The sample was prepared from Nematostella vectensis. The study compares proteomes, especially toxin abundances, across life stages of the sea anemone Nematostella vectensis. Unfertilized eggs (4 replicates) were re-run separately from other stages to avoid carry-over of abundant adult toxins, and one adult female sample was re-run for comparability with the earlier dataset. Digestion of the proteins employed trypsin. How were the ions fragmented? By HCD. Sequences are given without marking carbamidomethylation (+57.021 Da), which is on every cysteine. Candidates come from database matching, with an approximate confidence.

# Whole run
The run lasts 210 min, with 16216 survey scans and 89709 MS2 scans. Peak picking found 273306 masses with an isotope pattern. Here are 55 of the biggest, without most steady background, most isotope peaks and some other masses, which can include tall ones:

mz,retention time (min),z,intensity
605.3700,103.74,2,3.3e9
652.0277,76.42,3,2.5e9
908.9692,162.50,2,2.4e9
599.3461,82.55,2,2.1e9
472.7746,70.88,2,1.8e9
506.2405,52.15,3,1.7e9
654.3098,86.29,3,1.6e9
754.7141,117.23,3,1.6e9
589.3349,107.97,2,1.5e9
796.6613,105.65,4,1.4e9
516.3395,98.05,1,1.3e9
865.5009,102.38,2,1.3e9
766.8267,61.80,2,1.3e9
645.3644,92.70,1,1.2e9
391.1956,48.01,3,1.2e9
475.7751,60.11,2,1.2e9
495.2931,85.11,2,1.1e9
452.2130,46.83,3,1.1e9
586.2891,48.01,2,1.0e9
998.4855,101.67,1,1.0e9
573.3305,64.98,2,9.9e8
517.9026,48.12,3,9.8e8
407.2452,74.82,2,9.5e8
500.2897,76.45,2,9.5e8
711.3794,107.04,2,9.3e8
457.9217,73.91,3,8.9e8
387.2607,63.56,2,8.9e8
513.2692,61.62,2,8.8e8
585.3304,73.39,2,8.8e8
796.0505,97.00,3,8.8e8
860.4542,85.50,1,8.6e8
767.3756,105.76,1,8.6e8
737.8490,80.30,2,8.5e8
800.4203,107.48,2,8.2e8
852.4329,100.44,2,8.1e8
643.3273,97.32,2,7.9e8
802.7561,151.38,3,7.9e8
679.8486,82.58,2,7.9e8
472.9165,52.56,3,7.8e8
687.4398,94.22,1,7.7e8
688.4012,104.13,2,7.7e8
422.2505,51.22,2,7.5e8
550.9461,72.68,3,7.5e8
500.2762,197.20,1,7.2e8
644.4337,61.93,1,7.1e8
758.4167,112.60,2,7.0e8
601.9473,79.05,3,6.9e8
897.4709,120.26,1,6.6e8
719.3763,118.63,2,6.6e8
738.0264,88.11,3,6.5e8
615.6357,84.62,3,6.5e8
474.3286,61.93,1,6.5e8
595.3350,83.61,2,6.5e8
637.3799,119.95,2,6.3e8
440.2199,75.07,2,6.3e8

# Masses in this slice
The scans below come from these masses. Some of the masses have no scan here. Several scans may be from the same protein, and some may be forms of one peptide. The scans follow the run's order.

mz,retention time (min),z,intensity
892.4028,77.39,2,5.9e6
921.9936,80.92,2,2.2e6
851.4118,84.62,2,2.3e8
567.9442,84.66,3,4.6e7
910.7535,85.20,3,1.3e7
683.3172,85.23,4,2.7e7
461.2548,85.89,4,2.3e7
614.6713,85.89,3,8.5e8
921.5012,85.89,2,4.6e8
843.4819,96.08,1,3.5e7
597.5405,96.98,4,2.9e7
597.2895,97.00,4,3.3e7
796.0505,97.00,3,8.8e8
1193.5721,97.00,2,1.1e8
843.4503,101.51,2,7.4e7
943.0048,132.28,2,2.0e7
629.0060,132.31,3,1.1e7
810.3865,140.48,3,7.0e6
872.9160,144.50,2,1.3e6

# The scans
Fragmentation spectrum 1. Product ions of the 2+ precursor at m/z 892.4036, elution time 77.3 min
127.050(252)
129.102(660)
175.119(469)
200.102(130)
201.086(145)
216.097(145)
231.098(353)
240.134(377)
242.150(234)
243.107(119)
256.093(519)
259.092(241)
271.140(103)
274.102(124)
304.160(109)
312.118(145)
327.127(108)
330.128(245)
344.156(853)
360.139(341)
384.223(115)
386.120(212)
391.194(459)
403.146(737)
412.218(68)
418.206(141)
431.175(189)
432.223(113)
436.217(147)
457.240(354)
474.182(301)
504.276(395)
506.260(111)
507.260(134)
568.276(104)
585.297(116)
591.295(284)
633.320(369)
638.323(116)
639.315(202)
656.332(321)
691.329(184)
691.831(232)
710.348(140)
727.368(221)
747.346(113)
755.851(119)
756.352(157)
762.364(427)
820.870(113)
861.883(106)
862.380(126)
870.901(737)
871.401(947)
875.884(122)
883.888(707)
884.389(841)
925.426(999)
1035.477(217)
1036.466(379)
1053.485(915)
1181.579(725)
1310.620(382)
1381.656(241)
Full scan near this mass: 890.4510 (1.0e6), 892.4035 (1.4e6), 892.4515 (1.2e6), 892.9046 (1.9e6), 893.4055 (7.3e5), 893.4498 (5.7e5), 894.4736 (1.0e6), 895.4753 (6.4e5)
Interpretation: [Carbamyl]-TEEAEKQYEEISER - highly likely, 90%
Assigned peaks: 925.426 = y7; 1053.485 = y8; 884.389 = p-17^2+ M+1; 403.146 = b3; 1181.579 = y9; 883.888 = p-17^2+; 256.093 = b2-18; 175.119 = y1; 391.194 = y3; 762.364 = y6; 504.276 = y4; 1310.620 = y10; 1036.466 = y8-17; 633.320 = y5; 457.240 = internal AEKQ; 231.098 = internal EE-28; 474.182 = b4; 591.295 = y9^2+; 330.128 = internal EEA; 1381.656 = y11; 259.092 = internal EE; 691.831 = y11^2+ M+1; 1035.477 = y8-18; 691.329 = y11^2+; 756.352 = y12^2+ M+1; 312.118 = internal EEA-18; 201.086 = internal EA; 274.102 = b2; 755.851 = y12^2+; 747.346 = y12-17^2+; 304.160 = y2

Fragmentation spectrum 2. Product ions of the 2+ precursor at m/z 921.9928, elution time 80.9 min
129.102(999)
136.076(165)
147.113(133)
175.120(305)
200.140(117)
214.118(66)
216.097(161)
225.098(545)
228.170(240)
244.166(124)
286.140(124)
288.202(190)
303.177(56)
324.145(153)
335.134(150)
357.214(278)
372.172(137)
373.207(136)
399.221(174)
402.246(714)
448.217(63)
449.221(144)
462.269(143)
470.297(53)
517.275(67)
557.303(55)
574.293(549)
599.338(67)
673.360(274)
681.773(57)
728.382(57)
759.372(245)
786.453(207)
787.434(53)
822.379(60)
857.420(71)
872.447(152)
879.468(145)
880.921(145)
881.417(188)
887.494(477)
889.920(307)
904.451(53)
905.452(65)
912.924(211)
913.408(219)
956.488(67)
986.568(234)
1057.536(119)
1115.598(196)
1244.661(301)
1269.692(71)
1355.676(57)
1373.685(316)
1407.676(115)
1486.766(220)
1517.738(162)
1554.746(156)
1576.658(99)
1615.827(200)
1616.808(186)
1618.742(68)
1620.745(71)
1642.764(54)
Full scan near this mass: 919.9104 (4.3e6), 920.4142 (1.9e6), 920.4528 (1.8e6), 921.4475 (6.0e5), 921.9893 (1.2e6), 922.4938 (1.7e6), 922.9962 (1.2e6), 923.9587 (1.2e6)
Interpretation: VKELEEEVTLVGN[Deamidated]NLR - highly likely, 90% / VKELEEEVTLVGNN[Deamidated]LR - less likely, 5%
Assigned peaks (best match): 402.246 = y3; 574.293 = y5; 887.494 = y8; 1373.685 = y12; 175.120 = y1; 1244.661 = y11; 357.214 = b3; 673.360 = y6; 228.170 = b2; 986.568 = y9; 1486.766 = y13; 786.453 = y7; 1615.827 = y14; 1115.598 = y10; 288.202 = y2; 872.447 = y15^2+; 1057.536 = b9; 1269.692 = b11; 857.420 = b7; 517.275 = y4; 956.488 = b8; 599.338 = b5; 728.382 = b6; 1355.676 = y12-18; 470.297 = b4

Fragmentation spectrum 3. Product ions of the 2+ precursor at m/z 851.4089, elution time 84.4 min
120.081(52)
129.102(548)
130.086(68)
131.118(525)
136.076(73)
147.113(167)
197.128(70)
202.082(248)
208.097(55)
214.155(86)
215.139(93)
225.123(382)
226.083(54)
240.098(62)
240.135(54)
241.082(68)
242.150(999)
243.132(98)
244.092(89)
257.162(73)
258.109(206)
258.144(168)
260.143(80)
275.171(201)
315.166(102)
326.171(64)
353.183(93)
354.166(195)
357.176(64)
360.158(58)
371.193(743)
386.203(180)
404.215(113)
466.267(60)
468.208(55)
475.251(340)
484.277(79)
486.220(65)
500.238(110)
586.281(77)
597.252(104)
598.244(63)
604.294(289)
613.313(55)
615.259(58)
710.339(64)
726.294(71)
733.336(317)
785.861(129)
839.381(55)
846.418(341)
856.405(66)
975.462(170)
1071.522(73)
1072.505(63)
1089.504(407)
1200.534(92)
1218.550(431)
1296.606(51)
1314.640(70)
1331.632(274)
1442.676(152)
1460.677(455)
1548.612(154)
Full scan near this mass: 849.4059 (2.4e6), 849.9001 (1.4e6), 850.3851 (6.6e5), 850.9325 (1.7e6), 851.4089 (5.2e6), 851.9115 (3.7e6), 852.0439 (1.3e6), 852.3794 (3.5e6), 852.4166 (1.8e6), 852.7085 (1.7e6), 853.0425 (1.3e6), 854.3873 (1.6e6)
Interpretation: LQELENELEEAEQK - almost certain, 99%
Assigned peaks: 242.150 = b2; 371.193 = b3; 129.102 = y1-18; 1460.677 = y12; 1218.550 = y10; 1089.504 = y9; 225.123 = b2-17; 846.418 = y7; 475.251 = y4; 733.336 = y6; 604.294 = y5; 1331.632 = y11; 258.109 = internal QE; 275.171 = y2; 354.166 = b3-17; 386.203 = y3-18; 975.462 = y8; 258.144 = y2-17; 147.113 = y1; 1442.676 = y12-18; 785.861 = y13-18^2+; 404.215 = y3; 500.238 = internal QELE; 243.132 = internal EL; 215.139 = internal EL-28; 353.183 = b3-18; 1200.534 = y10-18; 244.092 = internal EN; 214.155 = a2; 484.277 = b4; 586.281 = y5-18; 257.162 = y2-18; 130.086 = y1-17; 856.405 = b7; 486.220 = internal ELEN; 357.176 = internal LEN; 710.339 = b6-17; 240.098 = internal QE-18; 466.267 = b4-18; 839.381 = b7-17; 613.313 = b5; 226.083 = internal EN-18

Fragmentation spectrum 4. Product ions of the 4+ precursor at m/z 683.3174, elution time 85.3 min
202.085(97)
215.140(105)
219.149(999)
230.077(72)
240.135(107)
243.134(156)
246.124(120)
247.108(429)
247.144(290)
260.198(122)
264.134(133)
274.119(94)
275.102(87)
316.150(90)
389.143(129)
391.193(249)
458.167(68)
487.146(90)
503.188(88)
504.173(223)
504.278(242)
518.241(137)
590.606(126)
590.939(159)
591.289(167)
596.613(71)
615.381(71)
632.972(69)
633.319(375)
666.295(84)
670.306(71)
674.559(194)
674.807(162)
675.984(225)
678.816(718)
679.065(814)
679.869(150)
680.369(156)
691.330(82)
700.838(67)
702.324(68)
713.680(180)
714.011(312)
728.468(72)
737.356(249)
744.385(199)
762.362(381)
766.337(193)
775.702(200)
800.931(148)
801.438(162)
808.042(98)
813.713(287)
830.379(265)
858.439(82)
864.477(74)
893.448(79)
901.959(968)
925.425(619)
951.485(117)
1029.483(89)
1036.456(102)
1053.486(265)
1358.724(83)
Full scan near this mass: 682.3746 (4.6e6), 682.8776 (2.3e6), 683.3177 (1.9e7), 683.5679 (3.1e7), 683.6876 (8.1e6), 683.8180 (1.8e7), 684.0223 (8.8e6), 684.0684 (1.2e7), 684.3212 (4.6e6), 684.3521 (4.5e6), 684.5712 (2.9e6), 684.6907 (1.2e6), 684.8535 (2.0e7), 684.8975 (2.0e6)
Against scan 1, this peptide measures about 946.45 Da heavier. The peaks in common include scan 1's y3, y4, y5, y6, y7, y8, y9^2+ and y11^2+.
Interpretation: QYNDALERTEEAEKQYEEISER - almost certain, 99%
Assigned peaks: 679.065 = p-17^4+; 678.816 = p-18^4+; 925.425 = y7; 762.362 = y6; 633.319 = y5; 714.011 = y17^3+ M+1; 813.713 = y20^3+; 1053.486 = y8; 830.379 = b14-18^2+; 391.193 = y3; 737.356 = y18^3+; 504.278 = y4; 675.984 = y16^3+; 504.173 = b4-17; 775.702 = y19^3+; 766.337 = b13-18^2+; 713.680 = y17^3+; 591.289 = y9^2+; 243.134 = internal LE; 518.241 = y8-18^2+; 264.134 = a2; 389.143 = b3-17; 215.140 = internal LE-28; 1036.456 = y8-17; 274.119 = b2-18; 503.188 = b4-18; 275.102 = b2-17; 666.295 = b11-18^2+; 691.330 = y11^2+; 230.077 = internal ND; 632.972 = y15^3+

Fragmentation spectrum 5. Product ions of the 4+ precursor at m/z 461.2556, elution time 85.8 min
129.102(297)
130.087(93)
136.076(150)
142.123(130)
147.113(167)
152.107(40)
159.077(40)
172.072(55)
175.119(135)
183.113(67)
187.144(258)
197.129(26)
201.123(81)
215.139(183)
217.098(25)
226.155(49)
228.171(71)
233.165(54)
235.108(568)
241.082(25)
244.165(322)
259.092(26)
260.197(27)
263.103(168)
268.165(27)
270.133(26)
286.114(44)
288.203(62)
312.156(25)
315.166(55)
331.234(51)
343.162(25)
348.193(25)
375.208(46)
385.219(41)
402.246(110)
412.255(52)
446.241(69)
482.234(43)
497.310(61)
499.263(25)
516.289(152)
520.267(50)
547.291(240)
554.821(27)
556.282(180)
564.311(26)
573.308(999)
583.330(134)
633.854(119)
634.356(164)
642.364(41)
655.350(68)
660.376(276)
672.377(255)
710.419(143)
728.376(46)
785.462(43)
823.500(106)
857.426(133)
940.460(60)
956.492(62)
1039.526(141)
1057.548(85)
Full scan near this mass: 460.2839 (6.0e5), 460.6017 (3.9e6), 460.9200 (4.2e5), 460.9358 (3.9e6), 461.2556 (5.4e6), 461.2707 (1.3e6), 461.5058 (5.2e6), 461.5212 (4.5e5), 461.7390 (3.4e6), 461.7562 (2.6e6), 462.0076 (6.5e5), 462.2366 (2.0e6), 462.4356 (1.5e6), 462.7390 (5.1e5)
Against scan 2, the neutral mass is about 0.98 Da lighter. The peaks in common include that scan's b2, b6, b7, b8, b9, y1, y2 and y3. Shifted by that mass: scan 2's y4 to 516.289, y5 to 573.308, y6 to 672.377, y7 to 785.462.
Interpretation: VKELEEEVTLVGNNLR - almost certain, 99%
Assigned peaks: 573.308 = y5; 672.377 = y6; 556.282 = y5-17; 516.289 = y4; 1039.526 = b9-18; 175.119 = y1; 857.426 = b7; 402.246 = y3; 1057.548 = b9; 228.171 = b2; 655.350 = y6-17; 956.492 = b8; 288.203 = y2; 520.267 = b9-18^2+; 728.376 = b6; 286.114 = internal GNN; 785.462 = y7; 385.219 = y3-17; 499.263 = y4-17
Probable co-eluting peptide: DFLTAMPK, 2+, precursor 461.74. Ions: 147.113 = y1; 244.165 = y2; 263.103 = b2; 375.208 = y3; 446.241 = y4; 547.291 = y5; 660.376 = y6

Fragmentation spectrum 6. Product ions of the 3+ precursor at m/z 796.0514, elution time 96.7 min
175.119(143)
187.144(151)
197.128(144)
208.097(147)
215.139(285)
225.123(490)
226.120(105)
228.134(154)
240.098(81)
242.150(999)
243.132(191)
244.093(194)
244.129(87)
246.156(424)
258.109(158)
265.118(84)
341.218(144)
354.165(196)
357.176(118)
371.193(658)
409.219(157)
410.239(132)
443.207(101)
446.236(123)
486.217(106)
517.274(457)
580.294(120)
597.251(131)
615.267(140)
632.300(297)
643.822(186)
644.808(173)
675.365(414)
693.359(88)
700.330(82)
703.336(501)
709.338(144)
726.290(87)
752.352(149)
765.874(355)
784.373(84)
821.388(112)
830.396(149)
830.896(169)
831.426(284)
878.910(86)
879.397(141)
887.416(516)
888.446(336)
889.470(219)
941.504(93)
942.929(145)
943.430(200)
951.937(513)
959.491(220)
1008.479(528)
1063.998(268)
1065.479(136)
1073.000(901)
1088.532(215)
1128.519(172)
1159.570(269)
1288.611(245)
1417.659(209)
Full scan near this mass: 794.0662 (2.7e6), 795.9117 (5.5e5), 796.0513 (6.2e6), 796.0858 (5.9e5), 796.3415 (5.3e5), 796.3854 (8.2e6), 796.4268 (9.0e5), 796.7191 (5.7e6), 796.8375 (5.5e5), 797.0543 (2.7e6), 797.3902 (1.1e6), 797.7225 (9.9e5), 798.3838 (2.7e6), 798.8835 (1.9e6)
Relative to scan 3, the neutral mass is about 684.33 Da heavier. Shared peaks include that scan's b2 and b3. Moved by the same mass: scan 3's y1 to 831.426 (y8 here), y2 to 959.491 (y9 here), y3 to 1088.532 (y10 here), y4 to 1159.570 (y11 here), y5 to 1288.611 (y12 here).
Interpretation: LQELENELEEAEQKADAAEAR - almost certain, 99%
Assigned peaks: 242.150 = b2; 1073.000 = y19^2+; 371.193 = b3; 1008.479 = y18^2+; 887.416 = y16^2+; 951.937 = y17^2+; 703.336 = y7; 225.123 = b2-17; 517.274 = y5; 246.156 = y2; 765.874 = y14^2+; 632.300 = y6; 215.139 = internal EL-28; 831.426 = y8; 1159.570 = y11; 1063.998 = y19-18^2+; 1288.611 = y12; 959.491 = y9; 1088.532 = y10; 1417.659 = y13; 943.430 = y17-17^2+; 354.165 = b3-17; 244.093 = internal EN; 243.132 = internal EL; 644.808 = y12^2+; 1128.519 = y20-17^2+; 830.896 = y15^2+ M+1; 258.109 = internal QE; 830.396 = y15^2+; 942.929 = y17-18^2+; 709.338 = y13^2+; 175.119 = y1; 446.236 = y4; 580.294 = y11^2+; 357.176 = internal LEN; 821.388 = y15-18^2+; 486.217 = internal ELEN; 878.910 = y16-17^2+; 700.330 = y13-18^2+; 240.098 = internal QE-18

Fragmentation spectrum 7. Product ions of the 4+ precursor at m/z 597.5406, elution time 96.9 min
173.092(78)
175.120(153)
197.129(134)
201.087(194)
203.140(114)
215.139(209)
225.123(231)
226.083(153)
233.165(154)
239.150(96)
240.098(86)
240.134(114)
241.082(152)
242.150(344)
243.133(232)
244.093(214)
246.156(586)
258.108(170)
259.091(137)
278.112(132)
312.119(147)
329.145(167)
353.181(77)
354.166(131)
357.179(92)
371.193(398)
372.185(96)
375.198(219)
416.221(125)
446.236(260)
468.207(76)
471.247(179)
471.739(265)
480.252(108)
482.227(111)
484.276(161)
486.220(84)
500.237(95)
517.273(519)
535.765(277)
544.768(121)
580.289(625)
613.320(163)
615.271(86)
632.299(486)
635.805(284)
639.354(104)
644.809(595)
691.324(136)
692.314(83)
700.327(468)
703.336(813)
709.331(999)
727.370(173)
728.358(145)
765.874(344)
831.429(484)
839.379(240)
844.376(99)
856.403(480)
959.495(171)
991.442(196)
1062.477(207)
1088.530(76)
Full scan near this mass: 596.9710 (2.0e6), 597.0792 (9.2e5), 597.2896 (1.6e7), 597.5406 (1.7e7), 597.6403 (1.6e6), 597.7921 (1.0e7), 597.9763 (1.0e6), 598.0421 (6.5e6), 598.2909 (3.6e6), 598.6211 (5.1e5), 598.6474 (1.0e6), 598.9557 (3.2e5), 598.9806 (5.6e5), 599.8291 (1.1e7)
Interpretation: LQELENELEEAEQKADAAEAR with an M+1 precursor - almost certain, 99%
Assigned peaks: 709.331 = y13^2+; 703.336 = y7; 580.289 = y11^2+; 644.809 = y12^2+; 246.156 = y2; 517.273 = y5; 632.299 = y6; 831.429 = y8; 856.403 = b7; 700.327 = y13-18^2+; 371.193 = b3; 242.150 = b2; 765.874 = y14^2+; 635.805 = y12-18^2+; 535.765 = y10-18^2+; 471.739 = y9-17^2+; 446.236 = y4; 839.379 = b7-17; 243.133 = internal EL; 225.123 = b2-17; 375.198 = y3; 244.093 = internal EN; 215.139 = internal EL-28; 1062.477 = b19-17^2+; 201.087 = internal EA; 471.247 = y9-18^2+; 959.495 = y9; 258.108 = internal QE; 329.145 = internal AEQ; 613.320 = b5; 484.276 = b4; 226.083 = internal EN-18; 175.120 = y1; 241.082 = internal EE-18; 259.091 = internal EE; 354.166 = b3-17; 416.221 = y8^2+; 544.768 = y10^2+; 480.252 = y9^2+; 500.237 = internal QELE; 357.179 = internal LEN; 615.271 = y6-17; 240.098 = internal QE-18; 486.220 = internal ELEN; 173.092 = internal EA-28; 353.181 = b3-18; 1088.530 = y10

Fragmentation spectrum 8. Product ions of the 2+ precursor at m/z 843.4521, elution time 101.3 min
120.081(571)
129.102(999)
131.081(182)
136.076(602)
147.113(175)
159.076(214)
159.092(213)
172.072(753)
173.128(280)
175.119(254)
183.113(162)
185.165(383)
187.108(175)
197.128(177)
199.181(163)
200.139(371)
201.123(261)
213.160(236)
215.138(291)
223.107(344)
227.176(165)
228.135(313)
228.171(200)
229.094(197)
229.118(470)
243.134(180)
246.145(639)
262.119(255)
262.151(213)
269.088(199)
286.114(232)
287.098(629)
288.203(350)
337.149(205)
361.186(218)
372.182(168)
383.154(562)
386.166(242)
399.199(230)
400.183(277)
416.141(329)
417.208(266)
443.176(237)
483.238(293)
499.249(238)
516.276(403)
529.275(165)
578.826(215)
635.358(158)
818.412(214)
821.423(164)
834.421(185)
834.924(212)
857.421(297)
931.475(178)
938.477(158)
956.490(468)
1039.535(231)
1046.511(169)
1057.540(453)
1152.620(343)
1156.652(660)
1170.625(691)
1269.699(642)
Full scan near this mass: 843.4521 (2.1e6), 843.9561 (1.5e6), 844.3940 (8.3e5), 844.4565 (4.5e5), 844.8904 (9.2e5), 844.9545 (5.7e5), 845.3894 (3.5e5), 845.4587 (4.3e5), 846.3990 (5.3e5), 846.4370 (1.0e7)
Relative to scan 5, this peptide measures about 156.10 Da lighter. Shared peaks include that scan's b2, b7, b8 and b9. Shifted by that mass: scan 5's y3 to 246.145 (y2 here), y5 to 417.208 (y4 here), y6 to 516.276 (y5 here).
Interpretation: VKELEEEVTLVGNNL - almost certain, 98%
Assigned peaks: 1170.625 = b10; 1269.699 = b11; 246.145 = y2; 229.118 = y2-17; 956.490 = b8; 1057.540 = b9; 516.276 = y5; 1152.620 = b10-18; 228.135 = y2-18; 857.421 = b7; 400.183 = y4-17; 417.208 = y4; 499.249 = y5-17; 286.114 = internal GNN; 1039.535 = b9-18; 399.199 = y4-18; 228.171 = b2; 529.275 = b9^2+; 938.477 = b8-18; 635.358 = b11^2+

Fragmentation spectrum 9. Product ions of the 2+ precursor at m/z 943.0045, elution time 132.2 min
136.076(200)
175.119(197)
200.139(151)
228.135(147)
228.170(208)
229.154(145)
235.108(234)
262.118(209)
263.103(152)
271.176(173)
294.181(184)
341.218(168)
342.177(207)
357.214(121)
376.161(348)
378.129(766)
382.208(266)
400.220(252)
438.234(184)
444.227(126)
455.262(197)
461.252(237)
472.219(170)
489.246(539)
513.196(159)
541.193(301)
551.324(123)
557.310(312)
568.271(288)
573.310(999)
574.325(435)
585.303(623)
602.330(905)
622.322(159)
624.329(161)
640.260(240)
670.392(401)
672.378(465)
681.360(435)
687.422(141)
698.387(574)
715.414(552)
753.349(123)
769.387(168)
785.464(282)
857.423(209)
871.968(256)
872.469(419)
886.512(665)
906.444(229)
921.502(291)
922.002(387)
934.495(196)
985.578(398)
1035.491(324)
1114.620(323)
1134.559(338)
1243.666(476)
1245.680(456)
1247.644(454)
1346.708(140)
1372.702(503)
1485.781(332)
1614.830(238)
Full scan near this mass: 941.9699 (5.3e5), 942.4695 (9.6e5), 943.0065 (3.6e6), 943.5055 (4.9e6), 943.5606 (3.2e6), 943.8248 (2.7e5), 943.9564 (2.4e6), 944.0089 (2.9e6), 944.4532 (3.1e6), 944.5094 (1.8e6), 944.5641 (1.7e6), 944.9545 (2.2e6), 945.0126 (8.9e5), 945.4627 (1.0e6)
Against scan 5, the neutral mass is about 43.00 Da heavier. Recurring here: scan 5's y1, y5, y6 and y7. Moved by the same mass: that scan's b2 to 271.176.
Interpretation: [Carbamyl]-VKELEEEVTLVGNNLR - highly likely, 85%
Assigned peaks: 573.310 = y5; 886.512 = y8; 1372.702 = y12; 1243.666 = y11; 672.378 = y6; 872.469 = y15^2+ M+1; 985.578 = y9; 1485.781 = y13; 1114.620 = y10; 785.464 = y7; 382.208 = b3-18; 871.968 = y15^2+; 400.220 = b3; 1614.830 = y14; 342.177 = internal NNL; 175.119 = y1; 934.495 = p-17^2+; 271.176 = b2; 624.329 = b5-18

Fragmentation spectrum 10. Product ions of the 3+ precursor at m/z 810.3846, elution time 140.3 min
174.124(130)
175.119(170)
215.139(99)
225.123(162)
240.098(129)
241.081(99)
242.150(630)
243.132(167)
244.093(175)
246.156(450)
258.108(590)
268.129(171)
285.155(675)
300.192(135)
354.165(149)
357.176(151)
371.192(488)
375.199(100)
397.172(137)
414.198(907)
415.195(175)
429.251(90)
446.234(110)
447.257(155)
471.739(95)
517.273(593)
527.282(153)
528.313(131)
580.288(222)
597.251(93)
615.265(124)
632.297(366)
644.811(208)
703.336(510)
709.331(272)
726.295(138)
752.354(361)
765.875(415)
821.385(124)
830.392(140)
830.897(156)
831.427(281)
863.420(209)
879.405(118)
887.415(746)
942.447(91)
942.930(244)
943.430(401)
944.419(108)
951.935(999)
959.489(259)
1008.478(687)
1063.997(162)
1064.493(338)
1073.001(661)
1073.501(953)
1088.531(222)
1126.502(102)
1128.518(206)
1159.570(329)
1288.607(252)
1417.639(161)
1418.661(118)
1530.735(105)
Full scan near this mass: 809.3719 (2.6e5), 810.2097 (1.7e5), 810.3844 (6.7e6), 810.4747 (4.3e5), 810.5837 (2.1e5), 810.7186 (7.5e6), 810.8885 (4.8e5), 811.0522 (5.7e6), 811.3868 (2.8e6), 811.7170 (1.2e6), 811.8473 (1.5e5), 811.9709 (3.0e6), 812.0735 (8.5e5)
Against scan 6, the neutral mass is about 43.00 Da heavier. Recurring here: scan 6's y12^2+, y13^2+, y14^2+, y15^2+, y16^2+, y17^2+, y18^2+ and y19^2+. Moved by the same mass: scan 6's b2 to 285.155, b3 to 414.198.
Interpretation: [Carbamyl]-LQELENELEEAEQKADAAEAR - about even, 50%
Assigned peaks: 951.935 = y17^2+; 1073.501 = y19^2+ M+1; 414.198 = b3; 887.415 = y16^2+; 1008.478 = y18^2+; 285.155 = b2; 1073.001 = y19^2+; 517.273 = y5; 258.108 = internal QE; 703.336 = y7; 371.192 = internal QEL; 246.156 = y2; 765.875 = y14^2+; 943.430 = y17-17^2+; 632.297 = y6; 752.354 = b6-18; 1064.493 = y19-17^2+; 1159.570 = y11; 831.427 = y8; 709.331 = y13^2+; 959.489 = y9; 1288.607 = y12; 942.930 = y17-18^2+; 580.288 = y11^2+; 1088.531 = y10; 644.811 = y12^2+; 1128.518 = y20-17^2+; 244.093 = internal EN; 268.129 = b2-17; 175.119 = y1; 243.132 = internal EL; 1063.997 = y19-18^2+; 225.123 = internal EL-18; 830.897 = y15^2+ M+1; 527.282 = b4; 357.176 = internal LEN; 830.392 = y15^2+; 397.172 = b3-17; 240.098 = internal QE-18; 821.385 = y15-18^2+; 446.234 = y4; 1530.735 = y14; 375.199 = y3; 215.139 = internal EL-28; 471.739 = y9-17^2+

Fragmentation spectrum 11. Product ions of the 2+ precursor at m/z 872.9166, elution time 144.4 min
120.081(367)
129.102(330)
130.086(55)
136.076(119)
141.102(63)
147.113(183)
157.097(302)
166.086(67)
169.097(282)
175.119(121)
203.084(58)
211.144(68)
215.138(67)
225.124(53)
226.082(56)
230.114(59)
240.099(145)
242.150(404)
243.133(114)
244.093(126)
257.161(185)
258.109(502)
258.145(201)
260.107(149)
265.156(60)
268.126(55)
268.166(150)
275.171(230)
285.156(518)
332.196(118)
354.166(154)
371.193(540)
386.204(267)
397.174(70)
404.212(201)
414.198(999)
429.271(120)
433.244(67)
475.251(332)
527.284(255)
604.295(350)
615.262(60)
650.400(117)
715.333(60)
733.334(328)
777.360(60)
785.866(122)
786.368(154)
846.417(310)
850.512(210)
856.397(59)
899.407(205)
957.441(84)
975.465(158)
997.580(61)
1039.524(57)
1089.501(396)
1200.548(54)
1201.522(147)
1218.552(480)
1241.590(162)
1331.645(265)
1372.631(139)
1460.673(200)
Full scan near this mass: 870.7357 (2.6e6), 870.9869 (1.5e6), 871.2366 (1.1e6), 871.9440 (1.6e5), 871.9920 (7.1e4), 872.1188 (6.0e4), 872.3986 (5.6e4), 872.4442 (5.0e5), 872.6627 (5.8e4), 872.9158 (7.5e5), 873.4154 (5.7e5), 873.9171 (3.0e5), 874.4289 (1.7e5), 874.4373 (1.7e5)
Relative to scan 3, this peptide measures about 43.02 Da heavier. The peaks in common include that scan's y5, y6, y7, y8, y9, y10, y11 and y12. Moved by the same mass: that scan's b3 to 414.198, b4 to 527.284, b7 to 899.407.
Interpretation: [Carbamyl]-LQELENELEEAEQK - highly likely, 90%
Assigned peaks: 414.198 = b3; 371.193 = internal QEL; 285.156 = b2; 258.109 = internal QE; 1218.552 = y10; 1089.501 = y9; 604.295 = y5; 475.251 = y4; 129.102 = a1; 733.334 = y6; 846.417 = y7; 157.097 = b1; 386.204 = a3; 1331.645 = y11; 527.284 = b4; 275.171 = y2; 899.407 = b7; 404.212 = y3; 258.145 = y2-17; 1460.673 = y12; 257.161 = a2; 147.113 = y1; 975.465 = y8; 786.368 = y13-17^2+; 1201.522 = y10-17; 240.099 = internal QE-18; 244.093 = internal EN; 785.866 = y13-18^2+; 243.133 = internal EL; 957.441 = y8-18; 397.174 = b3-17; 215.138 = internal EL-28; 715.333 = y6-18; 230.114 = internal QE-28; 226.082 = internal EN-18; 268.126 = b2-17; 130.086 = y1-17; 1200.548 = y10-18; 225.124 = internal EL-18

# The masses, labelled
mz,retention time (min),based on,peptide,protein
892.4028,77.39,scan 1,[Carbamyl]-TEEAEKQYEEISER,Tropomyosin (Q6S5G5)
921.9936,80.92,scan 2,VKELEEEVTLVGN[Deamidated]NLR (site uncertain),Tropomyosin (Q6S5G5)
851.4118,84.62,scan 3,LQELENELEEAEQK,Tropomyosin (Q6S5G5)
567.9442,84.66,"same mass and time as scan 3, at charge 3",LQELENELEEAEQK,Tropomyosin (Q6S5G5)
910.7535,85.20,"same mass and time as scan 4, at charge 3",QYNDALERTEEAEKQYEEISER,Tropomyosin (Q6S5G5)
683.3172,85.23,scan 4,QYNDALERTEEAEKQYEEISER,Tropomyosin (Q6S5G5)
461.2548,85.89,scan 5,VKELEEEVTLVGNNLR,Tropomyosin (Q6S5G5)
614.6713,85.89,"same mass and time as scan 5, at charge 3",VKELEEEVTLVGNNLR,Tropomyosin (Q6S5G5)
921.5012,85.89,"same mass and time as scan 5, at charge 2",VKELEEEVTLVGNNLR,Tropomyosin (Q6S5G5)
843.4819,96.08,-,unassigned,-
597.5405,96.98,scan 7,LQELENELEEAEQKADAAEAR with an M+1 precursor,Tropomyosin (Q6S5G5)
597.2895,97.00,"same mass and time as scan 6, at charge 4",LQELENELEEAEQKADAAEAR,Tropomyosin (Q6S5G5)
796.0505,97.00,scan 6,LQELENELEEAEQKADAAEAR,Tropomyosin (Q6S5G5)
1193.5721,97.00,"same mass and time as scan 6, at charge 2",LQELENELEEAEQKADAAEAR,Tropomyosin (Q6S5G5)
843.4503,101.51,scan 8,VKELEEEVTLVGNNL,Tropomyosin (Q6S5G5)
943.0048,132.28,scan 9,[Carbamyl]-VKELEEEVTLVGNNLR,Tropomyosin (Q6S5G5)
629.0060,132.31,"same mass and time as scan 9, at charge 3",[Carbamyl]-VKELEEEVTLVGNNLR,Tropomyosin (Q6S5G5)
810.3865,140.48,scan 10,[Carbamyl]-LQELENELEEAEQKADAAEAR (uncertain),"Tropomyosin (Q6S5G5), if the peptide is right"
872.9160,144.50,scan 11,[Carbamyl]-LQELENELEEAEQK,Tropomyosin (Q6S5G5)

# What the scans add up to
- Scans 1, 2, 3, 4, 5, 6, 7, 8, 9 and 11: 6 peptides of Tropomyosin (NEMVEDRAFT_v1g237239, Q6S5G5). These scans cover residues 105-163 of its 242 residues. Scan 10 may belong here too.